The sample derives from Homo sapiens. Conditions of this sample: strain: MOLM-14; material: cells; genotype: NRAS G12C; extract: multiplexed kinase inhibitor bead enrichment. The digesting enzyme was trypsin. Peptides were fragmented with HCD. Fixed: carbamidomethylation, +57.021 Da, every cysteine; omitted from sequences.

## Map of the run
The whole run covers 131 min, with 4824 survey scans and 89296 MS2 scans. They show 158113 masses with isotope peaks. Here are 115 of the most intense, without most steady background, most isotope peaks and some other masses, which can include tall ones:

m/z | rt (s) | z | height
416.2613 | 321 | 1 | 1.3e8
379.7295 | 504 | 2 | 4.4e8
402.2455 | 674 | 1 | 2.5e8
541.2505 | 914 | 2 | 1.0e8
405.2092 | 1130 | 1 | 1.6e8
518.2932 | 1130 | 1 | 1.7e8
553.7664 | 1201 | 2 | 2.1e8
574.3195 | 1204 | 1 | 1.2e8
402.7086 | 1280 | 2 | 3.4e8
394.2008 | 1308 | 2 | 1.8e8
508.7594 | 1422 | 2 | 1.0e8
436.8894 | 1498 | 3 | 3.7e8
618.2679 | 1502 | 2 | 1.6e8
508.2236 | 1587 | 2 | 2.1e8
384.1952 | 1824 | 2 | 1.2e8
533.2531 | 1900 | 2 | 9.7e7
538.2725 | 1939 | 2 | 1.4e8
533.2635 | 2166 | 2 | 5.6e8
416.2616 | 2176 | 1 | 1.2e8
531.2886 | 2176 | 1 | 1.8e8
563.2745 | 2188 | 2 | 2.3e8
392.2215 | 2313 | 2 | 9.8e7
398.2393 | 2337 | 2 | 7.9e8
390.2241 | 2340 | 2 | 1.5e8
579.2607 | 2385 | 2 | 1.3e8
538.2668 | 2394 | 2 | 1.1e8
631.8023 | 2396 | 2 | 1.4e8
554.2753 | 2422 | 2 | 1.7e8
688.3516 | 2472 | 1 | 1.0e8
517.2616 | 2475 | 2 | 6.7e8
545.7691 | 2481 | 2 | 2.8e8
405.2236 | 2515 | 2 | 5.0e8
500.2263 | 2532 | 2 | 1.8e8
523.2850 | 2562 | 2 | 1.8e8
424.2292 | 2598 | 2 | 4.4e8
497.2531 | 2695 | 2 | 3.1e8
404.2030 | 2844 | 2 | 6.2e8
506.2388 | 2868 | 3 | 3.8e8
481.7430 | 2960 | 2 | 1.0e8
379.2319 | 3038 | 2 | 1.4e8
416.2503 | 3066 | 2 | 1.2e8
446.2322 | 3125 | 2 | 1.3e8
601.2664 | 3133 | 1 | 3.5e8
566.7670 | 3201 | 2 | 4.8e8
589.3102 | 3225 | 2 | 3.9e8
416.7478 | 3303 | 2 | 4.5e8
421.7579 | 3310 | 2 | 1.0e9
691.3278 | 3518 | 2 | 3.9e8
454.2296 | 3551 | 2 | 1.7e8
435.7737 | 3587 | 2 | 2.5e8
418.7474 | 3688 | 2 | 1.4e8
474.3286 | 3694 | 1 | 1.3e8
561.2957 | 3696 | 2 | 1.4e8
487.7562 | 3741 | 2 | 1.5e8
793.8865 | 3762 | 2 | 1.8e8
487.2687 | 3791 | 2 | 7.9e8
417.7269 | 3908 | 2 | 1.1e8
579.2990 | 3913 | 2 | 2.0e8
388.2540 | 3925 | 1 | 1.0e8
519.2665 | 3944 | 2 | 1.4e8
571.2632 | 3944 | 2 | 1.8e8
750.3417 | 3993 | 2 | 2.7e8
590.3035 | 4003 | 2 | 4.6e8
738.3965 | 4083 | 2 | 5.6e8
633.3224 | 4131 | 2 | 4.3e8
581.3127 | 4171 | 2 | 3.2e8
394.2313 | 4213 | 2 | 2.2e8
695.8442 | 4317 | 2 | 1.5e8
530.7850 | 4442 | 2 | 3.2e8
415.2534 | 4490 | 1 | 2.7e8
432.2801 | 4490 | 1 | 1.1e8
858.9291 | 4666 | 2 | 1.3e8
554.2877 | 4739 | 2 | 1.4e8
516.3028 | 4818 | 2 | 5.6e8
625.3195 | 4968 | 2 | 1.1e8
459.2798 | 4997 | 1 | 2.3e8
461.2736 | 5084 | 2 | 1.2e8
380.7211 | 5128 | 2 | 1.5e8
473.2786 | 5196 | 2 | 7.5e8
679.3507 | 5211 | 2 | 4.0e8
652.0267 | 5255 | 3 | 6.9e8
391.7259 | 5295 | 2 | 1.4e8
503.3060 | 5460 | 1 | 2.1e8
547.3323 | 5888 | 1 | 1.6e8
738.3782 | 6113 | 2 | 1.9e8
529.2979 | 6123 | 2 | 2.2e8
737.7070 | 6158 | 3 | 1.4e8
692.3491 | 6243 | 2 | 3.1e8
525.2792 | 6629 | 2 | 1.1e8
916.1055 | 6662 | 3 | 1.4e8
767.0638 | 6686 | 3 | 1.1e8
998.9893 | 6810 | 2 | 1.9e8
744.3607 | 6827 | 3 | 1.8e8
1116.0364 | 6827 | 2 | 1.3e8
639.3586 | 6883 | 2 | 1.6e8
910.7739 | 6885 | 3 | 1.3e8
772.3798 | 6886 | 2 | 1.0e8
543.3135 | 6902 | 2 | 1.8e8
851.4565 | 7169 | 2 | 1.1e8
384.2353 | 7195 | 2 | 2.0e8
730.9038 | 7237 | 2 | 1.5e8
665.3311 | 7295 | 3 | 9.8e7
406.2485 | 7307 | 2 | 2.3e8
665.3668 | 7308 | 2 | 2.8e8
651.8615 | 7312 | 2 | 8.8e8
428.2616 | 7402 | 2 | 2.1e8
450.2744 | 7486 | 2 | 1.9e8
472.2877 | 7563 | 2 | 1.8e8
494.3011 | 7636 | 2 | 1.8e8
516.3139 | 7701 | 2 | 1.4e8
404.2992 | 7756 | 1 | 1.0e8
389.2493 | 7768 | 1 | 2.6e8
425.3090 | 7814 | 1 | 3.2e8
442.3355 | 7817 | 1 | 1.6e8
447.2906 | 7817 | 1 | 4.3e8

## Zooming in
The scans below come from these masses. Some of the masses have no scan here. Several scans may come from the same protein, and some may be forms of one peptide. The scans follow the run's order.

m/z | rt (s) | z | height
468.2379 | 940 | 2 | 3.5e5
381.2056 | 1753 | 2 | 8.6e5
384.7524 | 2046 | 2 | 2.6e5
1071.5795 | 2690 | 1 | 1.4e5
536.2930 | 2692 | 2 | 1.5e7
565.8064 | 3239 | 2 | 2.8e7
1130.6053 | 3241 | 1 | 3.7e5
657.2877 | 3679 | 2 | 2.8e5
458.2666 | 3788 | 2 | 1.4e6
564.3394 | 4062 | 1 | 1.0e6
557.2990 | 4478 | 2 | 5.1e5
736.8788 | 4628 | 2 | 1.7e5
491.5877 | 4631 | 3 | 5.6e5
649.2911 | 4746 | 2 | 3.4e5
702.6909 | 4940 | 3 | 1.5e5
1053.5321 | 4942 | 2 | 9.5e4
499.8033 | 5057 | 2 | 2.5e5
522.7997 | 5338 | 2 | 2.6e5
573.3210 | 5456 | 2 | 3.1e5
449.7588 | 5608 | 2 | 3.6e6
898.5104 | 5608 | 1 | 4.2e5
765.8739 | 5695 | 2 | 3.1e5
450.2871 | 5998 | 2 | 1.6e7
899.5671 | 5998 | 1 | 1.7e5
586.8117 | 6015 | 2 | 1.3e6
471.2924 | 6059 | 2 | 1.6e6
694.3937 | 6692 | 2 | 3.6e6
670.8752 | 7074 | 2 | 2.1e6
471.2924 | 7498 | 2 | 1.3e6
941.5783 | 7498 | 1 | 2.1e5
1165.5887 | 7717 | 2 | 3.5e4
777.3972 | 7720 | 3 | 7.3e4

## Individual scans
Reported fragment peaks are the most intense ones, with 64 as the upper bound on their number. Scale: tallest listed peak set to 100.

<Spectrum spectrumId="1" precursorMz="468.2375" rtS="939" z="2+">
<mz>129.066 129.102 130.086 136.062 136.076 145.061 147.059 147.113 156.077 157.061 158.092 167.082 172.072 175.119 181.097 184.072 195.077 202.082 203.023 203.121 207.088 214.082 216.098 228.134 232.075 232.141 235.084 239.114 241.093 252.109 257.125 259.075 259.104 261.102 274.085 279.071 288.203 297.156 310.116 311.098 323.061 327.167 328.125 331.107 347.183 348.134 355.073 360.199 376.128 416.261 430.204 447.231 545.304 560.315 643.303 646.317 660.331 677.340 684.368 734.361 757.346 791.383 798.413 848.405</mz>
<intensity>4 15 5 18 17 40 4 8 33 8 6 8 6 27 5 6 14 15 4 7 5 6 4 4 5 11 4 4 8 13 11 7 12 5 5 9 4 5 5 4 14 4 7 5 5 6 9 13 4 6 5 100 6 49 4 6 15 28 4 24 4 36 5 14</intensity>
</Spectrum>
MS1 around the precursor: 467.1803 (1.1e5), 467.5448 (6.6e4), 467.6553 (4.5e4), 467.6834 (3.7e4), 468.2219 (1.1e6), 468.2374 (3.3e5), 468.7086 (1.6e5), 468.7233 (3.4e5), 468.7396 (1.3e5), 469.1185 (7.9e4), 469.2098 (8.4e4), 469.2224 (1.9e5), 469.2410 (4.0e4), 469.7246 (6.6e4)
Peptide call: HNLSVQTH (60%)
From: Protein CIP2A (CIP2A, Q8TCG1), if the peptide is right
Peaks accounted for: 156.077 y1, 235.084 b2-NH3, 239.114 y2-H2O, 252.109 b2, 257.125 y2, 347.183 b3-H2O, 684.368 y6, 798.413 y7

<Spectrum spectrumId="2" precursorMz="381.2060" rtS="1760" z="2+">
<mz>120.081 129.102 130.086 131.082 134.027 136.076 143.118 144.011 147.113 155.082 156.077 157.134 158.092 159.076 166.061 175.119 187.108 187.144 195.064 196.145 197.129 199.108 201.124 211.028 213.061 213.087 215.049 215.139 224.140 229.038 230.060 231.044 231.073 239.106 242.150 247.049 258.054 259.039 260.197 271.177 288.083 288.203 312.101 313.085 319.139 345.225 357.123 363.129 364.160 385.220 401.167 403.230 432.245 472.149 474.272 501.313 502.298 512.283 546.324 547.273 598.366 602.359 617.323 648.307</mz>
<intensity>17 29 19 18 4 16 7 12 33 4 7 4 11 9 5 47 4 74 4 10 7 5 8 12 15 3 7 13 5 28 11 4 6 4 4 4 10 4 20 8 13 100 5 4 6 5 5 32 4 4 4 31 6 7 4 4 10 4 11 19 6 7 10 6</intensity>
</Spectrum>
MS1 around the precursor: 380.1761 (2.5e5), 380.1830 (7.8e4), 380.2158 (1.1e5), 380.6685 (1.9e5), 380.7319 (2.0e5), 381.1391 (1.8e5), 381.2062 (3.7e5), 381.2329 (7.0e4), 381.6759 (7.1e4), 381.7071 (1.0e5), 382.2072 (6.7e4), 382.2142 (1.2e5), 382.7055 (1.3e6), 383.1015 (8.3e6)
Peptide call: LESTSPK (70%); else IESTSPK (15%)
From: Protein ENL (MLLT1, Q03111) (or a close relative)
Peaks accounted for (first sequence): 129.102 y1-H2O, 130.086 y1-NH3, 147.113 y1, 215.139 a2, 432.245 y4, 648.307 y6

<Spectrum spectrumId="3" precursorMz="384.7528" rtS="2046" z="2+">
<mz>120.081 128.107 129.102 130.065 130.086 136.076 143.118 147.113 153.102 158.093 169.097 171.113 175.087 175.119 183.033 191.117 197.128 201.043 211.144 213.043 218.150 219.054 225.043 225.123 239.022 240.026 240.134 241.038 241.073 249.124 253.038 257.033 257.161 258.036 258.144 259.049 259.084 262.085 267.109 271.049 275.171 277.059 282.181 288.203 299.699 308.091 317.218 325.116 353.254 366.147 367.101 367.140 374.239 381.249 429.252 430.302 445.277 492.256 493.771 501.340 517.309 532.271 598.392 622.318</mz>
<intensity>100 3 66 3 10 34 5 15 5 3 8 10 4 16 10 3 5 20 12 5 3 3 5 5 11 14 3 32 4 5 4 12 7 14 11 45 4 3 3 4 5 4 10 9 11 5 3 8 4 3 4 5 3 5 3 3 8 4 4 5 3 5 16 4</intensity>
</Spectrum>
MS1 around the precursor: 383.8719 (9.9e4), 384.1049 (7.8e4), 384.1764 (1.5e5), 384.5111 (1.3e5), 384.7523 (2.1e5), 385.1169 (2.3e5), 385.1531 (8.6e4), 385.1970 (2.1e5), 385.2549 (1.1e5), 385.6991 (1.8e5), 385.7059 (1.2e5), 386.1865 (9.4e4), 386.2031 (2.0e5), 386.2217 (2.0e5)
Peptide call: (ac)-KPALVAK (40%)
From: Elongation factor 1-delta (EEF1D, P29692) (or a close relative), if the peptide is right
Peaks accounted for: 129.102 y1-H2O, 130.086 y1-NH3, 143.118 a1, 147.113 y1, 171.113 b1, 218.150 y2, 299.699 y6²⁺, 317.218 y3, 430.302 y4, 501.340 y5, 598.392 y6

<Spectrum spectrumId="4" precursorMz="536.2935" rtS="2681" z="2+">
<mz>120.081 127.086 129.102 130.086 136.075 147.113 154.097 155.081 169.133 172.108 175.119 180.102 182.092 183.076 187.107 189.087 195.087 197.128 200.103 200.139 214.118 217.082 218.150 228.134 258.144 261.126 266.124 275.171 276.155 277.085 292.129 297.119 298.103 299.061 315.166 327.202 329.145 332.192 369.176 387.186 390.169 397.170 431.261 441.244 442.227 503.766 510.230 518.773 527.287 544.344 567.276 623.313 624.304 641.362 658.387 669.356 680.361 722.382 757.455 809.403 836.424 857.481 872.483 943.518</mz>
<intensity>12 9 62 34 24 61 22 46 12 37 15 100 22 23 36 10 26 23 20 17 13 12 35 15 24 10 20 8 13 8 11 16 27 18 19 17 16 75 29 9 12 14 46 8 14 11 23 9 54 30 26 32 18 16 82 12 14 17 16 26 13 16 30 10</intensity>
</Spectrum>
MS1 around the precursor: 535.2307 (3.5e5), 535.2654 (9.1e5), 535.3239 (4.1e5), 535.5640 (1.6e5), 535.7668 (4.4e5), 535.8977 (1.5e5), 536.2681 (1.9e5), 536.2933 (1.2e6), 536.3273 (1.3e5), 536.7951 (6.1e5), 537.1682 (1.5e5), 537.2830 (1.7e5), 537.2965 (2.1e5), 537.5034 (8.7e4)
Peptide call: QADVNLVNAK (99%)
From: D-3-phosphoglycerate dehydrogenase (PHGDH, O43175)
Peaks accounted for: 129.102 y1-H2O, 130.086 y1-NH3, 147.113 y1, 172.108 a2, 182.092 b2-H2O, 183.076 b2-NH3, 200.103 b2, 200.139 y2-H2O, 214.118 internal VN, 218.150 y2, 228.134 internal NL, 297.119 b3-H2O, 298.103 b3-NH3, 315.166 y3-NH3, 327.202 internal VNL, 329.145 internal DVN, 332.192 y3, 397.170 b4-NH3, 431.261 y4, 441.244 internal NLVN, 442.227 internal DVNL, 510.230 b5-H2O, 527.287 precursor-H2O²⁺, 544.344 y5, 623.313 b6-H2O, 641.362 y6-NH3, 658.387 y6, 722.382 b7-H2O, 757.455 y7, 836.424 b8-H2O, 872.483 y8, 943.518 y9
Apparently also in the isolation window: LM(ox)EIYQEK, 2+, precursor 535.27. Ions: 261.126 b2, 276.155 y2, 390.169 b3, 567.276 y4, 680.361 y5, 809.403 y6

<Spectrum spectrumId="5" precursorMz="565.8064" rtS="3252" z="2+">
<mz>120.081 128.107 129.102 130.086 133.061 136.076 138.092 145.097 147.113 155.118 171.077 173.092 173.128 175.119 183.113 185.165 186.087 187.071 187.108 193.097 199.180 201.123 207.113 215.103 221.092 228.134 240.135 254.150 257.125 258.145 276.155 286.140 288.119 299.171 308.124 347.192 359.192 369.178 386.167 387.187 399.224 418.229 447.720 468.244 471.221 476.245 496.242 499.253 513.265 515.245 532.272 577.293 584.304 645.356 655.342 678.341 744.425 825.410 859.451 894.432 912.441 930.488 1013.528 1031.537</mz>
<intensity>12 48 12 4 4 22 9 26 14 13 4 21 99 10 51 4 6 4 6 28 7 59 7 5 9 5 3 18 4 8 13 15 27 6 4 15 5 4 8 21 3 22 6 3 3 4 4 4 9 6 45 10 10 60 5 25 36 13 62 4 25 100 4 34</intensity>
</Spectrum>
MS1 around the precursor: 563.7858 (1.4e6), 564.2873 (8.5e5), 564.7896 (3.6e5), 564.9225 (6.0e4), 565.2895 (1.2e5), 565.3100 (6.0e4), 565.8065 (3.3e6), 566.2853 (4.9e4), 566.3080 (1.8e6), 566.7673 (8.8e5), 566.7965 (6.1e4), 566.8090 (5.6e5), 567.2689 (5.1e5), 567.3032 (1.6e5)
Peptide call: VTADVINAAEK (99%)
From: D-3-phosphoglycerate dehydrogenase (PHGDH, O43175)
Peaks accounted for: 129.102 y1-H2O, 130.086 y1-NH3, 145.097 internal TA-CO, 147.113 y1, 173.092 internal TA, 173.128 a2, 183.113 b2-H2O, 186.087 internal NA, 187.071 internal AD, 187.108 internal DV-CO, 201.123 b2, 215.103 internal DV, 228.134 internal IN, 254.150 b3-H2O, 257.125 internal NAA, 258.145 y2-H2O, 276.155 y2, 286.140 internal ADV, 288.119 internal TAD, 299.171 internal INA, 347.192 y3, 359.192 a4, 369.178 b4-H2O, 386.167 internal NAAE, 387.187 b4, 399.224 internal ADVI, 418.229 y4, 468.244 b5-H2O, 515.245 y5-NH3, 532.272 y5, 645.356 y6, 744.425 y7, 859.451 y8, 930.488 y9, 1013.528 y10-H2O, 1031.537 y10
Apparently also in the isolation window: GYSFTTTAER, 2+, precursor 566.77. Ions: 175.119 y1, 221.092 b2, 308.124 b3, 476.245 y4, 577.293 y5, 678.341 y6, 825.410 y7, 912.441 y8

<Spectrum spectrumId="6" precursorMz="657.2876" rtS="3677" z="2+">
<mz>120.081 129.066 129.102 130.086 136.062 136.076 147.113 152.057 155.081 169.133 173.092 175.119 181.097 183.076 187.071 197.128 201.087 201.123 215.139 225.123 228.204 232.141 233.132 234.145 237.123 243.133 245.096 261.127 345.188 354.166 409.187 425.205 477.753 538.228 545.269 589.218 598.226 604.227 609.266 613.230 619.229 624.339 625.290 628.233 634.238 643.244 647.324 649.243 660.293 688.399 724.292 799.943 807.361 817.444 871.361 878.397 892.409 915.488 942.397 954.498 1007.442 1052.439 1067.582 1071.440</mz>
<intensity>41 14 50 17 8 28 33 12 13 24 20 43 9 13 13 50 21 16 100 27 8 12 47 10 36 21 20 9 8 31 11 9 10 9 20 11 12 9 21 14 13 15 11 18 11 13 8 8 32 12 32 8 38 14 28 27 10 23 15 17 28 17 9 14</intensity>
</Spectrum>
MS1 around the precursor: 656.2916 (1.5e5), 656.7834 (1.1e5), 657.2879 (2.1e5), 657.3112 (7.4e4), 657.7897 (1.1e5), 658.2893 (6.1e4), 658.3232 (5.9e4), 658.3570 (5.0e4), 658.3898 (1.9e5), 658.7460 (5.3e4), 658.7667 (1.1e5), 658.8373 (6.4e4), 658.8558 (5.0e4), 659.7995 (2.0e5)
Peptide call: EIEAFDAESM(ox)R (98%)
From: Isoform 2 of Serine/threonine-protein kinase TAO2 (TAOK2, Q9UL54-2)
Peaks accounted for: 120.081 immonium F, 175.119 y1, 215.139 a2, 225.123 b2-H2O, 243.133 b2, 345.188 y3-CH4SO, 354.166 b3-H2O, 409.187 y3, 425.205 b4-H2O, 538.228 y4, 545.269 y5-CH4SO, 609.266 y5, 625.290 precursor-CH4SO²⁺, 660.293 y6-CH4SO, 724.292 y6, 807.361 y7-CH4SO, 871.361 y7, 878.397 y8-CH4SO, 942.397 y8, 1007.442 y9-CH4SO, 1071.440 y9

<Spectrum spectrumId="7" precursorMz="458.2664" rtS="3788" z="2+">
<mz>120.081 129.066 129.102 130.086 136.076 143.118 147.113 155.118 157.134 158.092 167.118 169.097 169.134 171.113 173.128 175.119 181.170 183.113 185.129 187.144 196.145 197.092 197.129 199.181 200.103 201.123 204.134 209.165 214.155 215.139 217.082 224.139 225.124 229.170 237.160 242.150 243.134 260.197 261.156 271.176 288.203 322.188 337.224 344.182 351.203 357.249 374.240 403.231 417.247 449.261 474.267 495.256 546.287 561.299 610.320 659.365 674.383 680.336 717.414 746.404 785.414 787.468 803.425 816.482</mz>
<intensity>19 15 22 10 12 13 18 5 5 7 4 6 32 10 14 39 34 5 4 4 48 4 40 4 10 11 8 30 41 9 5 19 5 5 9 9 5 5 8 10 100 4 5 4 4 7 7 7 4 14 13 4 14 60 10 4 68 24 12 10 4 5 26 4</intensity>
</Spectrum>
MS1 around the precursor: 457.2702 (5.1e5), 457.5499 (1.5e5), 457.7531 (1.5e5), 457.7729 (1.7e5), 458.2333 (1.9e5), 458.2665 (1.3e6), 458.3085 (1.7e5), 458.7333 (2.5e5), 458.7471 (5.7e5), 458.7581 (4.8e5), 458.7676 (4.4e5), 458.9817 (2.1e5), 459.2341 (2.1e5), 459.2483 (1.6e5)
Peptide call: QILSADLR (99%)
From: Puromycin-sensitive aminopeptidase (NPEPPS, P55786)
Peaks accounted for: 158.092 y1-NH3, 173.128 internal LS-CO, 175.119 y1, 183.113 internal LS-H2O, 201.123 internal LS, 214.155 a2, 224.139 b2-H2O, 225.124 b2-NH3, 242.150 b2, 271.176 y2-NH3, 288.203 y2, 337.224 b3-H2O, 403.231 y3, 449.261 precursor-H2O²⁺, 474.267 y4, 561.299 y5, 610.320 b6-H2O, 674.383 y6, 787.468 y7

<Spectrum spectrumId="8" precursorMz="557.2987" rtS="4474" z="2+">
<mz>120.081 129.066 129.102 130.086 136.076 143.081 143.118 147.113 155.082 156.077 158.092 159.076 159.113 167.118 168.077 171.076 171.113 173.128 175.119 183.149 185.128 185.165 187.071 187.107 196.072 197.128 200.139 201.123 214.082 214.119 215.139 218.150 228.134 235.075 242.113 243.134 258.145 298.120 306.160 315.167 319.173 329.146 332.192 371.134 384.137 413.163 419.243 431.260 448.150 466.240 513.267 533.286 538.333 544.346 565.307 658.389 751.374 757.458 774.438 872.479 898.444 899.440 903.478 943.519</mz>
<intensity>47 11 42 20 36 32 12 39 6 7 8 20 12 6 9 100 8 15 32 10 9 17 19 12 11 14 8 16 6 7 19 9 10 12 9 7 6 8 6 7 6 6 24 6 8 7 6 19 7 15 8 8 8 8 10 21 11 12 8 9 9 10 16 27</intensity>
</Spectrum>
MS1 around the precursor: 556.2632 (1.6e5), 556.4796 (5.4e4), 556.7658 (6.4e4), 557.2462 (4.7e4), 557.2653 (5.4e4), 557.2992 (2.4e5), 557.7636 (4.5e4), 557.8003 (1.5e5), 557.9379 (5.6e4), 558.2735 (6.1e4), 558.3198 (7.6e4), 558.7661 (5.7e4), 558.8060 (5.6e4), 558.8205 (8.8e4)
Compared with scan 4, this peptide measures about 42.01 Da heavier. Recurring here: scan 4's y2, y3, y4, y5, y6, y7, y8 and y9. Moved by the same mass: scan 4's b2 to 242.113.
Peptide call: (ac)-QADVNLVNAK (90%)
From: D-3-phosphoglycerate dehydrogenase (PHGDH, O43175)
Peaks accounted for: 129.102 y1-H2O, 130.086 y1-NH3, 143.081 a1, 147.113 y1, 171.076 b1, 200.139 y2-H2O, 201.123 y2-NH3, 214.119 a2, 218.150 y2, 242.113 b2, 315.167 y3-NH3, 329.146 a3, 332.192 y3, 431.260 y4, 544.346 y5, 658.389 y6, 757.458 y7, 872.479 y8, 943.519 y9

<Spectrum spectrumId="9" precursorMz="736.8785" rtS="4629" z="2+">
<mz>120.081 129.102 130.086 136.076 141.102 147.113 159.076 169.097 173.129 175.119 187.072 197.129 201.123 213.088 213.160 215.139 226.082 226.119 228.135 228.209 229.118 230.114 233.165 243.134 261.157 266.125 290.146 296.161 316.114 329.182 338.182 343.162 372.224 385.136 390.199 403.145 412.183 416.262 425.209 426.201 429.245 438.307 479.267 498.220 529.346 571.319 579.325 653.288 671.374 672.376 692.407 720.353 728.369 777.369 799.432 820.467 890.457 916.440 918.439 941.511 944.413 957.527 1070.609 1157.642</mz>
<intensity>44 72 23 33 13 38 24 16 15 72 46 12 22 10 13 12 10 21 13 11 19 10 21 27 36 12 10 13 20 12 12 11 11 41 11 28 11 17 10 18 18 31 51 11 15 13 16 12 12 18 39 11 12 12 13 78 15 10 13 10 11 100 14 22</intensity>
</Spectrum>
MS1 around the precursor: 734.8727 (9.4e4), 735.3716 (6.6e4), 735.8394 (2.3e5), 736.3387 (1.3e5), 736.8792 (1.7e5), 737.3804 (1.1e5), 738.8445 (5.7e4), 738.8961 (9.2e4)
Peptide call: DAESIHQYLLQR (99%)
From: Puromycin-sensitive aminopeptidase (NPEPPS, P55786)
Peaks accounted for: 136.076 immonium Y, 159.076 a2, 173.129 internal SI-CO, 175.119 y1, 187.072 b2, 201.123 internal SI, 266.125 internal HQ, 316.114 b3, 338.182 internal SIH, 385.136 b4-H2O, 403.145 b4, 416.262 y3, 479.267 y7²⁺, 498.220 b5-H2O, 529.346 y4, 579.325 y9²⁺, 653.288 b6, 692.407 y5, 728.369 precursor-NH3²⁺, 820.467 y6, 944.413 b8, 957.527 y7, 1070.609 y8, 1157.642 y9
Apparently also in the isolation window: VENSIPAAGETQNVEVAAGPAGK, 3+, precursor 737.04. Ions: 147.113 y1, 229.118 b2, 343.162 b3, 372.224 y4, 429.245 y5, 571.319 y7, 799.432 y9

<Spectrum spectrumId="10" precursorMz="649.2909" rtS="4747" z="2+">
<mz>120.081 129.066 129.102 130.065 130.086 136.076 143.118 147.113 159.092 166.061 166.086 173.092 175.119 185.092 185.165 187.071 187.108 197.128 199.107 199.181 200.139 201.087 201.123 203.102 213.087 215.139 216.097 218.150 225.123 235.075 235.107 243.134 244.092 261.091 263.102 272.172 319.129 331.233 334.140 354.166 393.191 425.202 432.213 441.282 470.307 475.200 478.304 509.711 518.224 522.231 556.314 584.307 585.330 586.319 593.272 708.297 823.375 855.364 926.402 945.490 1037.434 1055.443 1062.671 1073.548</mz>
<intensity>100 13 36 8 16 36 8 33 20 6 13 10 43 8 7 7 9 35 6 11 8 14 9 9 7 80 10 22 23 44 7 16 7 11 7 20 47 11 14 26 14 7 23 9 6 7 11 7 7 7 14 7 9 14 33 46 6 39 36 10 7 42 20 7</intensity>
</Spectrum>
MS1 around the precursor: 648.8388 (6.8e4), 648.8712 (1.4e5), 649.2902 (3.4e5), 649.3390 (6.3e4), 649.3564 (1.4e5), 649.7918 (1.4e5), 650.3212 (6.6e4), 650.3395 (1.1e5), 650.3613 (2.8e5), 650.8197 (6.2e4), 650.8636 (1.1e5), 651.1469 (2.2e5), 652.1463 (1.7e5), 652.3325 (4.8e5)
Against scan 6, the neutral mass is about 15.99 Da lighter. Shared peaks include scan 6's b2 and y1. Shifted by that mass: scan 6's y3 to 393.191, y4 to 522.231, y5 to 593.272, y6 to 708.297, y7 to 855.364.
Peptide call: EIEAFDAESMR (99%)
From: Isoform 2 of Serine/threonine-protein kinase TAO2 (TAOK2, Q9UL54-2)
Peaks accounted for: 120.081 immonium F, 173.092 internal EA-CO, 175.119 y1, 187.071 internal DA, 201.087 internal EA, 215.139 a2, 225.123 b2-H2O, 235.107 internal FD-CO, 243.134 b2, 263.102 internal FD, 334.140 internal AFD, 354.166 b3-H2O, 393.191 y3, 425.202 b4-H2O, 522.231 y4, 593.272 y5, 708.297 y6, 855.364 y7, 926.402 y8, 1037.434 y9-H2O, 1055.443 y9

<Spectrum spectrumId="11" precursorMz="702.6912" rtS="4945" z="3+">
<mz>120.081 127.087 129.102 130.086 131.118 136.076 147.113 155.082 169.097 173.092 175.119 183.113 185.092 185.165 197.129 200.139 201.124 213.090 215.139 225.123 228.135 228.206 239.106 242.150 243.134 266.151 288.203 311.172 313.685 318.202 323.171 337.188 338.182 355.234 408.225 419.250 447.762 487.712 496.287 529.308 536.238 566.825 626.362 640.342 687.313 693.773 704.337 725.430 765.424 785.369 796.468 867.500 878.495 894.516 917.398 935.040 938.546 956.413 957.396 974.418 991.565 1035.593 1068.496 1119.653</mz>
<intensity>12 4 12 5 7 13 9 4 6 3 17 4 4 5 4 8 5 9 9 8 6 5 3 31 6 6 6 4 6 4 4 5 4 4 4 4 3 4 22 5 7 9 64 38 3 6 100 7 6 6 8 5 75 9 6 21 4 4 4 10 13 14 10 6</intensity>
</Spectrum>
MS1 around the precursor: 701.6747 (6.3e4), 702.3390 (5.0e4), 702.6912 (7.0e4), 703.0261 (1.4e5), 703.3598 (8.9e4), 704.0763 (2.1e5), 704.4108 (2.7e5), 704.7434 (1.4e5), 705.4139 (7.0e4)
Peptide call: AASGGSGSENVGPPAAAVPGPLSR (90%)
From: Isoform 2 of Serine/threonine-protein kinase TAO2 (TAOK2, Q9UL54-2)
Peaks accounted for: 175.119 y1, 228.135 y4-NH3²⁺, 242.150 internal AAV, 266.151 internal PPA, 311.172 internal PAAA, 313.685 y6²⁺, 323.171 internal GPPA, 337.188 internal PPAA, 408.225 internal PPAAA, 529.308 y5, 566.825 y12²⁺, 626.362 y6, 725.430 y7, 796.468 y8, 867.500 y9, 917.398 b11, 938.546 y10, 956.413 b12-H2O, 957.396 b12-NH3, 974.418 b12, 1035.593 y11

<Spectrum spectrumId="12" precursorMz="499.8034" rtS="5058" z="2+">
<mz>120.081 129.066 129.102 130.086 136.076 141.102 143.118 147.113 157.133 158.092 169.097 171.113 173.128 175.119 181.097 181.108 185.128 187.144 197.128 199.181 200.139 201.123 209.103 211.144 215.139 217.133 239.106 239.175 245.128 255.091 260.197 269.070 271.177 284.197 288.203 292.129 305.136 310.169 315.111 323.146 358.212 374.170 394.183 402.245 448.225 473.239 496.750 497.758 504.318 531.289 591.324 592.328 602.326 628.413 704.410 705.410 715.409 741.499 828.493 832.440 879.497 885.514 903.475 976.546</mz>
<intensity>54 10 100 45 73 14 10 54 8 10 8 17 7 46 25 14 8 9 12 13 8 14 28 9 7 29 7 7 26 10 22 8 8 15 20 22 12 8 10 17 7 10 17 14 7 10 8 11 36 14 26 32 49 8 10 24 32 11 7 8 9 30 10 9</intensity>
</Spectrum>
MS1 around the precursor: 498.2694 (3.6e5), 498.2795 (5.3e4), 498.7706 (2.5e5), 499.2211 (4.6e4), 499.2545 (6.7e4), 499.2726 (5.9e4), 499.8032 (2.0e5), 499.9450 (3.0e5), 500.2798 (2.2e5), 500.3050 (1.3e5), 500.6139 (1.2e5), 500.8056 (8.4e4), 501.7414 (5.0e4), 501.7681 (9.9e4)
Peptide call: IGLLAEAGVR (99%)
From: D-3-phosphoglycerate dehydrogenase (PHGDH, O43175)
Peaks accounted for: 143.118 a2, 158.092 y1-NH3, 171.113 b2, 175.119 y1, 284.197 b3, 358.212 y7²⁺, 402.245 y4, 531.289 y5, 602.326 y6, 715.409 y7, 828.493 y8, 885.514 y9

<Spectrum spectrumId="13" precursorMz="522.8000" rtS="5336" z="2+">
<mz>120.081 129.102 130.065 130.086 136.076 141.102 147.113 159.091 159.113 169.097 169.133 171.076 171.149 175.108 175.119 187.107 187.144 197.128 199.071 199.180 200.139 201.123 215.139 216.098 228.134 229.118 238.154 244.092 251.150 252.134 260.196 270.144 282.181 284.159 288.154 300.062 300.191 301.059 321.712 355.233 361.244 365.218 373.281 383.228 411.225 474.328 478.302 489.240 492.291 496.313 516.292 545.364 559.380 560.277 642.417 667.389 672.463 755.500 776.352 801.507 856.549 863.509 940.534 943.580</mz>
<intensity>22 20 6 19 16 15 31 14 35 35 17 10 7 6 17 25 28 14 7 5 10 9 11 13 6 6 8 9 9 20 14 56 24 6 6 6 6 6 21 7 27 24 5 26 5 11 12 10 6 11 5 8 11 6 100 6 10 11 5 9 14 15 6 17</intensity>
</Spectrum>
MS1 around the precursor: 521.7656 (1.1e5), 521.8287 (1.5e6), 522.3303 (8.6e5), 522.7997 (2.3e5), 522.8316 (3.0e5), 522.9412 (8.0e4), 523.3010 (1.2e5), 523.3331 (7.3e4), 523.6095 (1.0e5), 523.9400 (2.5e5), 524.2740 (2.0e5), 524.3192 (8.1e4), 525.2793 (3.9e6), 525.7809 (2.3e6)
Peptide call: NEELSVLLK (90%)
From: Protein CIP2A (CIP2A, Q8TCG1)
Peaks accounted for: 129.102 y1-H2O, 130.086 y1-NH3, 147.113 y1, 216.098 a2, 244.092 b2, 260.196 y2, 373.281 y3, 559.380 y5, 672.463 y6, 801.507 y7
Apparently also in the isolation window: VSTLPAITLK, 2+, precursor 521.83. Ions: 187.107 b2, 288.154 b3, 361.244 y3, 474.328 y4, 545.364 y5, 642.417 y6, 755.500 y7, 856.549 y8, 943.580 y9

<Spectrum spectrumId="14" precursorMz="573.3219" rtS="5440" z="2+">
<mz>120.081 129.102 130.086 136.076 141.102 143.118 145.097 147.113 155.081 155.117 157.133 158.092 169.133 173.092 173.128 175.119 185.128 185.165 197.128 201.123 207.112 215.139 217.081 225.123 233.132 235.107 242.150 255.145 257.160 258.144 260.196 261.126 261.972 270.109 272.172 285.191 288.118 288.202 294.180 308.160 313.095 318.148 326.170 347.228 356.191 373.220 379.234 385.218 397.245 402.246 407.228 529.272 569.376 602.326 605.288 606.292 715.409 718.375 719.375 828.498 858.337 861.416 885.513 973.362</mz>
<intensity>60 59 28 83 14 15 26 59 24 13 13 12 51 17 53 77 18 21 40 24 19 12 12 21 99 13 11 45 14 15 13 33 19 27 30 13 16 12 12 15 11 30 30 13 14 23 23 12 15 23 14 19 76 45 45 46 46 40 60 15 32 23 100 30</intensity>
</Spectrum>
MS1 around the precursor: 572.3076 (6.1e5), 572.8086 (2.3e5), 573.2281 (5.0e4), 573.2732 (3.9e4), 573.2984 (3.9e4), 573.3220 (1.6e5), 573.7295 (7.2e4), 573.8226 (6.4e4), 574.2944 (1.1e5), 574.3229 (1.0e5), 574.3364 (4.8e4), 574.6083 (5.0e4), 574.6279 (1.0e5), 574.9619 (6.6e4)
Compared with scan 12, this peptide measures about 147.04 Da heavier. Shared peaks include scan 12's y1, y4, y6, y7, y8 and y9. Shifted by that mass: scan 12's b2 to 318.148 (b3 here).
Peptide call: M(ox)IGLLAEAGVR (99%)
From: D-3-phosphoglycerate dehydrogenase (PHGDH, O43175)
Peaks accounted for: 158.092 y1-NH3, 175.119 y1, 197.128 b2-CH4SO, 233.132 a2, 257.160 y2-NH3, 261.126 b2, 318.148 b3, 385.218 y4-NH3, 402.246 y4, 602.326 y6, 715.409 y7, 828.498 y8, 885.513 y9

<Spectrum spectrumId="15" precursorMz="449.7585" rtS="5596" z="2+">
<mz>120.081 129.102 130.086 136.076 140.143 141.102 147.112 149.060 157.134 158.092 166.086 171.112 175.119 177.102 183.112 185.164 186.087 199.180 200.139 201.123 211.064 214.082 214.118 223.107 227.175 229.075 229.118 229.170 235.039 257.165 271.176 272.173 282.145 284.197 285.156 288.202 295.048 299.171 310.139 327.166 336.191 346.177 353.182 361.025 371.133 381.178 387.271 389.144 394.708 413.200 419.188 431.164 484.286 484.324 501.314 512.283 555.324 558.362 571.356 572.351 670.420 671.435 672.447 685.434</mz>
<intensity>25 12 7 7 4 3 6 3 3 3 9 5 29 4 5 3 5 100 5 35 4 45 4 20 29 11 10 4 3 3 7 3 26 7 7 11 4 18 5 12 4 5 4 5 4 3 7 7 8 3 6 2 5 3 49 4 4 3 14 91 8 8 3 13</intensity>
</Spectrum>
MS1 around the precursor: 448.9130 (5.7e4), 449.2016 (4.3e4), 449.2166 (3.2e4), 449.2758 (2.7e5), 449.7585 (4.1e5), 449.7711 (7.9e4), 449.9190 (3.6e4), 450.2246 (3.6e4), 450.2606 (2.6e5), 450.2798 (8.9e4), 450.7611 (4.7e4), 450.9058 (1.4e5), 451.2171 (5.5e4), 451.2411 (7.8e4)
Peptide call: SAPAAAIAAR (90%)
From: Beta-nerve growth factor (NGF, P01138)
Peaks accounted for: 158.092 y1-NH3, 175.119 y1, 214.118 internal AAA, 299.171 a4, 327.166 b4, 484.286 y5-NH3, 501.314 y5, 555.324 y6-NH3, 572.351 y6

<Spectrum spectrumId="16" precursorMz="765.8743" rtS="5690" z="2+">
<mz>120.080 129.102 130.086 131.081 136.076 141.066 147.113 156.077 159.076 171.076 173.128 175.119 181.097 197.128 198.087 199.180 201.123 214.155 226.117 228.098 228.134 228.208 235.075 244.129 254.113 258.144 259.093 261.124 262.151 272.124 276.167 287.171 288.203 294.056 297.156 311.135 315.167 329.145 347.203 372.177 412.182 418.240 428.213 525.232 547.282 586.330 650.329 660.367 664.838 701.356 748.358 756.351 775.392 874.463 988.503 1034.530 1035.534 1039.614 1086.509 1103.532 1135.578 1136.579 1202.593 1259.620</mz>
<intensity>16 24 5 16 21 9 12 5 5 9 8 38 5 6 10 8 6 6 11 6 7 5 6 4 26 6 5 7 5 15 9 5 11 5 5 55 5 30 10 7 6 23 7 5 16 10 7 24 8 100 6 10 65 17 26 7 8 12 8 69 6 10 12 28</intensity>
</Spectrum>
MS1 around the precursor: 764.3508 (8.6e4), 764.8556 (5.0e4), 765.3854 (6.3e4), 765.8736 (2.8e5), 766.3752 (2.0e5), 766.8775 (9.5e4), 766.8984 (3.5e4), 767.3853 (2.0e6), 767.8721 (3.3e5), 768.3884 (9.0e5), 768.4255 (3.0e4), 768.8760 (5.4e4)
Peptide call: (ac)-AGTGVDNVDLEAATR (85%)
From: D-3-phosphoglycerate dehydrogenase (PHGDH, O43175)
Peaks accounted for: 131.081 internal GT-CO, 141.066 internal GT-H2O, 159.076 internal GT, 171.076 b2, 175.119 y1, 244.129 a3, 254.113 b3-H2O, 258.144 internal TGV, 272.124 b3, 276.167 y2, 311.135 b4-H2O, 315.167 internal GTGV, 329.145 b4, 347.203 y3, 418.240 y4, 428.213 b5, 525.232 b6-H2O, 547.282 y5, 660.367 y6, 756.351 b8, 775.392 y7, 874.463 y8, 988.503 y9, 1086.509 y10-NH3, 1103.532 y10, 1202.593 y11, 1259.620 y12

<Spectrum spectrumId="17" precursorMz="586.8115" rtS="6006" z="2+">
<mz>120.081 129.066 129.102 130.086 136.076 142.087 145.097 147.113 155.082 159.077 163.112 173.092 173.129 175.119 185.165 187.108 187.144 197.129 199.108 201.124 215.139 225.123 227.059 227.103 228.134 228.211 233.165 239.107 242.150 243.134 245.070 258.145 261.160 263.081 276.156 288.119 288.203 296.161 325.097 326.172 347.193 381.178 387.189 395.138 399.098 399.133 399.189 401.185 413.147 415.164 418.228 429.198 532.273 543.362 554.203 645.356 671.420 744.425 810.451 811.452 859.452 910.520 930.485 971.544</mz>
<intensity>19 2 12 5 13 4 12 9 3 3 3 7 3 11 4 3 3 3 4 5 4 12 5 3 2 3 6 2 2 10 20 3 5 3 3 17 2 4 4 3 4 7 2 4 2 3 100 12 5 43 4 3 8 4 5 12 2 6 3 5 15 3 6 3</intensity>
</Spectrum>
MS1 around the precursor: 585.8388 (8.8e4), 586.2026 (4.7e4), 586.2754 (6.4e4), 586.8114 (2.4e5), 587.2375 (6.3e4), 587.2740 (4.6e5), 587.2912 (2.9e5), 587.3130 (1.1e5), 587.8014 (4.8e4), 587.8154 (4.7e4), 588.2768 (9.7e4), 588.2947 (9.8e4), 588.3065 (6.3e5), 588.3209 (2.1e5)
Against scan 5, the neutral mass is about 42.01 Da heavier. Shared peaks include that scan's y2, y3, y4, y5, y6, y7, y8 and y9. Moved by the same mass: scan 5's b2 to 243.134, b4 to 429.198.
Peptide call: (ac)-VTADVINAAEK (85%)
From: D-3-phosphoglycerate dehydrogenase (PHGDH, O43175)
Peaks accounted for: 129.102 y1-H2O, 130.086 y1-NH3, 142.087 b1, 147.113 y1, 215.139 a2, 225.123 b2-H2O, 243.134 b2, 258.145 y2-H2O, 276.156 y2, 288.119 internal TAD, 296.161 b3-H2O, 347.193 y3, 387.189 internal TADV, 418.228 y4, 429.198 b4, 532.273 y5, 645.356 y6, 744.425 y7, 859.452 y8, 930.485 y9

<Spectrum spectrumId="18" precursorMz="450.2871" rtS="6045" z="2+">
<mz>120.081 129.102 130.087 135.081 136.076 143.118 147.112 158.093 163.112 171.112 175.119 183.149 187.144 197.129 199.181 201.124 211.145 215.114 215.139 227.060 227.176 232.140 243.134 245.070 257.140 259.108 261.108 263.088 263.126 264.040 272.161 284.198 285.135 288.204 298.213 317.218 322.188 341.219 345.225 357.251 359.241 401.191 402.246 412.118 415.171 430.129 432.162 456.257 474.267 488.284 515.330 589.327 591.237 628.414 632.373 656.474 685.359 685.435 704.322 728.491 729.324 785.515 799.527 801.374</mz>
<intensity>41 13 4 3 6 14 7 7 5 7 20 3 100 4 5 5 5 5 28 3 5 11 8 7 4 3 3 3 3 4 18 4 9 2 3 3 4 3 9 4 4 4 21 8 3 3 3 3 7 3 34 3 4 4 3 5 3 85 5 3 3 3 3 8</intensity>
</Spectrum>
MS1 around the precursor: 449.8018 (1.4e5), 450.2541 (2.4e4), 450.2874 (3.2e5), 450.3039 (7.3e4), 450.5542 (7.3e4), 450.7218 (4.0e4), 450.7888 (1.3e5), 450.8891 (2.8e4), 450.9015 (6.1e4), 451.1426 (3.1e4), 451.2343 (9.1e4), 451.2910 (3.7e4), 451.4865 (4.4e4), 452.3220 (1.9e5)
Peptide call: TLGILGLGR (99%)
From: D-3-phosphoglycerate dehydrogenase (PHGDH, O43175) (or a close relative)
Peaks accounted for: 143.118 internal LG-CO, 158.093 y1-NH3, 171.112 internal LG, 175.119 y1, 187.144 a2, 197.129 b2-H2O, 199.181 internal IL-CO, 215.114 y2-NH3, 215.139 b2, 227.176 internal IL, 232.140 y2, 272.161 b3, 284.198 internal LGI, 341.219 internal GILG, 345.225 y3, 402.246 y4, 515.330 y5, 628.414 y6, 685.435 y7

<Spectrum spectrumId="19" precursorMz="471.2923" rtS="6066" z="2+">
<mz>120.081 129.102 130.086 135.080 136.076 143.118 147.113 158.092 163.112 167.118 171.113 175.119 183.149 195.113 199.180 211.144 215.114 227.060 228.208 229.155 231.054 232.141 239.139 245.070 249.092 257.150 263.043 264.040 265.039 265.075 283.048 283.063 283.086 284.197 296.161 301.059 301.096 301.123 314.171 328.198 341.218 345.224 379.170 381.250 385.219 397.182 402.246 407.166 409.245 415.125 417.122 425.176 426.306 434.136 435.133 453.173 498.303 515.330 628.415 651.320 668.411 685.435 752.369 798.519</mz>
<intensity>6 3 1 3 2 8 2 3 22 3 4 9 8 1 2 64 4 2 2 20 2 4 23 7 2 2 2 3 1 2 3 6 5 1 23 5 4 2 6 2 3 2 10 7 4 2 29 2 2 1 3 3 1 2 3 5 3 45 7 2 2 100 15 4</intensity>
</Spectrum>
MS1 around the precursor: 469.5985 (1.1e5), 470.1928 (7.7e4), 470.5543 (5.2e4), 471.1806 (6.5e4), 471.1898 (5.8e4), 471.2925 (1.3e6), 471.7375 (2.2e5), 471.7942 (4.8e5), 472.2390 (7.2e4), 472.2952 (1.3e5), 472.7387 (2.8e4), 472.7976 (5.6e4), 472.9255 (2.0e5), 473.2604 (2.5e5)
Relative to scan 18, this peptide measures about 42.01 Da heavier. Recurring here: that scan's y1, y2, y3, y4, y5, y6 and y7. Moved by the same mass: scan 18's b2 to 257.150, b3 to 314.171.
Peptide call: (ac)-TLGILGLGR (85%)
From: D-3-phosphoglycerate dehydrogenase (PHGDH, O43175) (or a close relative)
Peaks accounted for: 143.118 internal LG-CO, 158.092 y1-NH3, 171.113 internal LG, 175.119 y1, 215.114 y2-NH3, 229.155 a2, 232.141 y2, 239.139 b2-H2O, 257.150 b2, 284.197 internal LGI, 296.161 b3-H2O, 314.171 b3, 328.198 y3-NH3, 341.218 internal GILG, 345.224 y3, 385.219 y4-NH3, 402.246 y4, 409.245 b4-H2O, 498.303 y5-NH3, 515.330 y5, 628.415 y6, 668.411 y7-NH3, 685.435 y7, 798.519 y8

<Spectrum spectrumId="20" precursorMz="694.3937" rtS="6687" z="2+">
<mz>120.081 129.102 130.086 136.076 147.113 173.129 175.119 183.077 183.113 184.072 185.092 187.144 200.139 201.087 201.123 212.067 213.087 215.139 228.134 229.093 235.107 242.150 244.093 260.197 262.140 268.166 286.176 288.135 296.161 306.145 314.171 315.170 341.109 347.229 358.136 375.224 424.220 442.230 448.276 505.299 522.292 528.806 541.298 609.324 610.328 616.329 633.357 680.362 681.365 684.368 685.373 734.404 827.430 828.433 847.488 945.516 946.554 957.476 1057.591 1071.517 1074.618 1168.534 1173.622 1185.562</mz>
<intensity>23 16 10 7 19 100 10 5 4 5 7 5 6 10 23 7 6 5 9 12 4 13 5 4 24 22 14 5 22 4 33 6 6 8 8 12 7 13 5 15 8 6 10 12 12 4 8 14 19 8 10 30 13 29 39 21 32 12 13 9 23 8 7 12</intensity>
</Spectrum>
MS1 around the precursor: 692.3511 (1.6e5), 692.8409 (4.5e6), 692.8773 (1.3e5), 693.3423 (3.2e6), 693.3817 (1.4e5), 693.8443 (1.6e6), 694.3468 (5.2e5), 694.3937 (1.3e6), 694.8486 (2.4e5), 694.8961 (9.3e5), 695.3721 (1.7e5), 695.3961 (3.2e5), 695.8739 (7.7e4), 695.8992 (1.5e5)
Peptide call: (ac)-GTIQVITQGTSLK (85%)
From: D-3-phosphoglycerate dehydrogenase (PHGDH, O43175)
Peaks accounted for: 129.102 y1-H2O, 130.086 y1-NH3, 147.113 y1, 183.077 b2-H2O, 201.087 b2, 260.197 y2, 286.176 a3, 296.161 b3-H2O, 314.171 b3, 347.229 y3, 424.220 b4-H2O, 442.230 b4, 448.276 y4, 505.299 y5, 528.806 y10-H2O²⁺, 541.298 b5, 616.329 y6-NH3, 633.357 y6, 734.404 y7, 847.488 y8, 946.554 y9, 1057.591 y10-NH3, 1074.618 y10

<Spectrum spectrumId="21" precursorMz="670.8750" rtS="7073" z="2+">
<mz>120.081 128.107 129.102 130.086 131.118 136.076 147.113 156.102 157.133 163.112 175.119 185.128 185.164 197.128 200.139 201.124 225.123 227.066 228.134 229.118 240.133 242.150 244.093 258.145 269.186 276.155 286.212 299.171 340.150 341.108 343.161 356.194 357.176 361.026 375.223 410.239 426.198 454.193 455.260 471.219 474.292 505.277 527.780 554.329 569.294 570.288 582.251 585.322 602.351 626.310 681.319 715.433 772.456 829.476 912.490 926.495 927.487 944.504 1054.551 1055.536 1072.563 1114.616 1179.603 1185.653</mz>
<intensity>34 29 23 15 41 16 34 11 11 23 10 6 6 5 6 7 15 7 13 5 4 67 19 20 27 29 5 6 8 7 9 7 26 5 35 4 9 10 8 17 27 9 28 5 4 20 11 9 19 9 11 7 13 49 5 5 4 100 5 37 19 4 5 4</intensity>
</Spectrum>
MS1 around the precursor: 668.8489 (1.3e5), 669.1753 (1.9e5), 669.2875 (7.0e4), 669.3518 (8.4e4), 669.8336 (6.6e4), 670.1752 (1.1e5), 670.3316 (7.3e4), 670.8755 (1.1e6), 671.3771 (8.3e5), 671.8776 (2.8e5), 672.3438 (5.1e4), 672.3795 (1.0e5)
Peptide call: (ac)-ILQDGGLQVVEK (85%)
From: D-3-phosphoglycerate dehydrogenase (PHGDH, O43175)
Peaks accounted for: 128.107 a1, 129.102 y1-H2O, 130.086 y1-NH3, 147.113 y1, 156.102 b1, 200.139 internal QV-CO, 201.124 internal VE-CO, 228.134 internal QV, 229.118 internal VE, 242.150 internal LQ, 244.093 internal QD, 258.145 y2-H2O, 269.186 b2, 276.155 y2, 299.171 internal GLQ, 343.161 internal DGGL, 356.194 internal GGLQ, 357.176 internal LQD, 375.223 y3, 474.292 y4, 527.780 y10-H2O²⁺, 569.294 b5, 585.322 y5-NH3, 602.351 y5, 626.310 b6, 715.433 y6, 772.456 y7, 829.476 y8, 926.495 y9-H2O, 944.504 y9, 1054.551 y10-H2O, 1055.536 y10-NH3, 1072.563 y10, 1185.653 y11

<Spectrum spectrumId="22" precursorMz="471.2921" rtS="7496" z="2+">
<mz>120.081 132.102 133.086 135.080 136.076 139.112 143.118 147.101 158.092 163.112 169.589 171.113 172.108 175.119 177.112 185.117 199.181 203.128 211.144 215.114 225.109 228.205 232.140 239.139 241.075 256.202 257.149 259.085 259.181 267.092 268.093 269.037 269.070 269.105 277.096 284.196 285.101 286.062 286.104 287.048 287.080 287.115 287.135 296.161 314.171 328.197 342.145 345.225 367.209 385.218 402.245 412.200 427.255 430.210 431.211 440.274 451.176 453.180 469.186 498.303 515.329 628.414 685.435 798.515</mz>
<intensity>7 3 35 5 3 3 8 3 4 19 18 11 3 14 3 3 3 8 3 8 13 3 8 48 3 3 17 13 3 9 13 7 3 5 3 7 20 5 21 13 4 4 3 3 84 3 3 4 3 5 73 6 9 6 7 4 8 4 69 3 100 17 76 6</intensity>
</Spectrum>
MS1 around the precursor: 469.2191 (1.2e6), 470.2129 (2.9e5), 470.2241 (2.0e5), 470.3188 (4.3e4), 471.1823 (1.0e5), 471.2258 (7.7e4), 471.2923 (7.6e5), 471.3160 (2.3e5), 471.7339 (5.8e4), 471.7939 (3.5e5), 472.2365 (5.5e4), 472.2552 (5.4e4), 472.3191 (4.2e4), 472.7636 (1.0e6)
The same precursor as scan 19, but 24 min later. Recurring here: that scan's y1, y2, y3, y4, y5, y6, y7 and y8.
Peptide call: (ac)-TLGILGLGR (85%)
From: D-3-phosphoglycerate dehydrogenase (PHGDH, O43175) (or a close relative)
Peaks accounted for: 143.118 internal LG-CO, 158.092 y1-NH3, 171.113 internal LG, 175.119 y1, 215.114 y2-NH3, 232.140 y2, 239.139 b2-H2O, 257.149 b2, 284.196 internal LGI, 296.161 b3-H2O, 314.171 b3, 328.197 y3-NH3, 345.225 y3, 385.218 y4-NH3, 402.245 y4, 427.255 b4, 498.303 y5-NH3, 515.329 y5, 628.414 y6, 685.435 y7, 798.515 y8

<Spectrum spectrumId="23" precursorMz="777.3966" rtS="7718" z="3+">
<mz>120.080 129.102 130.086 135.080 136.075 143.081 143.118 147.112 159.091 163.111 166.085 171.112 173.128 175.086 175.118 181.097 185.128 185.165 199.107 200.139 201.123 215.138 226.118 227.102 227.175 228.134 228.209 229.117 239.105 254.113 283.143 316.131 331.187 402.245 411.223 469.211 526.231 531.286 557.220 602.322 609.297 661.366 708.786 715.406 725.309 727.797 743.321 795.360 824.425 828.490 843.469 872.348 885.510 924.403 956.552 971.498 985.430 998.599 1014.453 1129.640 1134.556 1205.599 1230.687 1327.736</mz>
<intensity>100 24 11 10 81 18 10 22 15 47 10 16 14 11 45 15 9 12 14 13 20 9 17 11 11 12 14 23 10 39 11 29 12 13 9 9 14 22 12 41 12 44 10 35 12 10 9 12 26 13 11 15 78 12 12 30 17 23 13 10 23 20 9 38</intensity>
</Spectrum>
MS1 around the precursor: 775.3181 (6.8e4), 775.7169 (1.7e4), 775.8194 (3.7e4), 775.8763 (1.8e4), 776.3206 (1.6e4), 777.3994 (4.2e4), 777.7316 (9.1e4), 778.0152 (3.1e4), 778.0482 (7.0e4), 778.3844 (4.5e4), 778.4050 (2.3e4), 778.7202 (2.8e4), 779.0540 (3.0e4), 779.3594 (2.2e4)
Relative to scan 14, this peptide measures about 1184.54 Da heavier. The peaks in common include scan 14's y1, y4, y6, y7, y8 and y9.
Peptide call: (ac)-TQTSDPAM(ox)LPTMIGLLAEAGVR (90%)
From: D-3-phosphoglycerate dehydrogenase (PHGDH, O43175)
Peaks accounted for: 175.118 y1, 228.134 internal AGV, 254.113 b2-H2O, 316.131 internal PAM(ox), 402.245 y4, 531.286 y5, 557.220 b5-H2O, 602.322 y6, 715.406 y7, 725.309 b7-H2O, 743.321 b7, 828.490 y8, 872.348 b8-H2O, 885.510 y9, 985.430 b9-H2O, 998.599 y10, 1129.640 y11, 1230.687 y12, 1327.736 y13

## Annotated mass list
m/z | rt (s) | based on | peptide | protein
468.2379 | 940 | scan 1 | HNLSVQTH (uncertain) | CIP2A, if the peptide is right
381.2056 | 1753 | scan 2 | LESTSPK (I or L uncertain) | MLLT1 (or a close relative)
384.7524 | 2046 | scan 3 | (ac)-KPALVAK (only a guess) | EEF1D (or a close relative), if the peptide is right
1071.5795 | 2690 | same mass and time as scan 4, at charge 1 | QADVNLVNAK | PHGDH
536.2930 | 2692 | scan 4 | QADVNLVNAK | PHGDH
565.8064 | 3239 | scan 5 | VTADVINAAEK | PHGDH
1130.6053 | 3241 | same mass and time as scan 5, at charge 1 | VTADVINAAEK | PHGDH
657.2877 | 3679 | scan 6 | EIEAFDAESM(ox)R | TAOK2
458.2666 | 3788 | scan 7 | QILSADLR | NPEPPS
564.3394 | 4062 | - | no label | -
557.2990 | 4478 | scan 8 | (ac)-QADVNLVNAK | PHGDH
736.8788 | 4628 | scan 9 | DAESIHQYLLQR | NPEPPS
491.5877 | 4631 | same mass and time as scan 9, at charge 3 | DAESIHQYLLQR | NPEPPS
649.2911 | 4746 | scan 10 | EIEAFDAESMR | TAOK2
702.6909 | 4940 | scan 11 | AASGGSGSENVGPPAAAVPGPLSR | TAOK2
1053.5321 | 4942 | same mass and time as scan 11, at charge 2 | AASGGSGSENVGPPAAAVPGPLSR | TAOK2
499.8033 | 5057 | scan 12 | IGLLAEAGVR | PHGDH
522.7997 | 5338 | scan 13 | NEELSVLLK | CIP2A
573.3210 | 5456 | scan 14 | M(ox)IGLLAEAGVR | PHGDH
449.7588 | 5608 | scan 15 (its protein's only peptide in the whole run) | SAPAAAIAAR | NGF (rests on one peptide)
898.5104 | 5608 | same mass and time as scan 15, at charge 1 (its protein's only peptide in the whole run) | SAPAAAIAAR | NGF (rests on one peptide)
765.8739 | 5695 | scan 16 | (ac)-AGTGVDNVDLEAATR | PHGDH
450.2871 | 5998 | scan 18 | TLGILGLGR | PHGDH (or a close relative)
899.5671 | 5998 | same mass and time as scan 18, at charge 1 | TLGILGLGR | PHGDH (or a close relative)
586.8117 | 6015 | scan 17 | (ac)-VTADVINAAEK | PHGDH
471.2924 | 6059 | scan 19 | (ac)-TLGILGLGR | PHGDH (or a close relative)
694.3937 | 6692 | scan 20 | (ac)-GTIQVITQGTSLK | PHGDH
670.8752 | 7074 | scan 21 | (ac)-ILQDGGLQVVEK | PHGDH
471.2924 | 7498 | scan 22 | (ac)-TLGILGLGR | PHGDH (or a close relative)
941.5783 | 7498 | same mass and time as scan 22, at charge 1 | (ac)-TLGILGLGR | PHGDH (or a close relative)
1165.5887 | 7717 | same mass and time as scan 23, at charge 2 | (ac)-TQTSDPAM(ox)LPTMIGLLAEAGVR | PHGDH
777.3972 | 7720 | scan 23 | (ac)-TQTSDPAM(ox)LPTMIGLLAEAGVR | PHGDH

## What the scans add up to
- Scans 4, 5, 8, 12, 14, 16, 17, 18, 19, 20, 21, 22 and 23: 9 peptides of D-3-phosphoglycerate dehydrogenase (PHGDH, O43175). These scans cover residues 22-33, 59-69, 76-90, 147-155, 352-364, 385-394 and 470-491 of its 533 residues. 1 of the peptides could also come from a close relative.
- Scans 6, 10 and 11: 2 peptides of Isoform 2 of Serine/threonine-protein kinase TAO2 (TAOK2, Q9UL54-2). These scans cover residues 902-912 and 1009-1032 of its 1049 residues.
- Scans 7 and 9: 2 peptides of Puromycin-sensitive aminopeptidase (NPEPPS, P55786). These scans cover residues 737-744 and 901-912 of its 919 residues.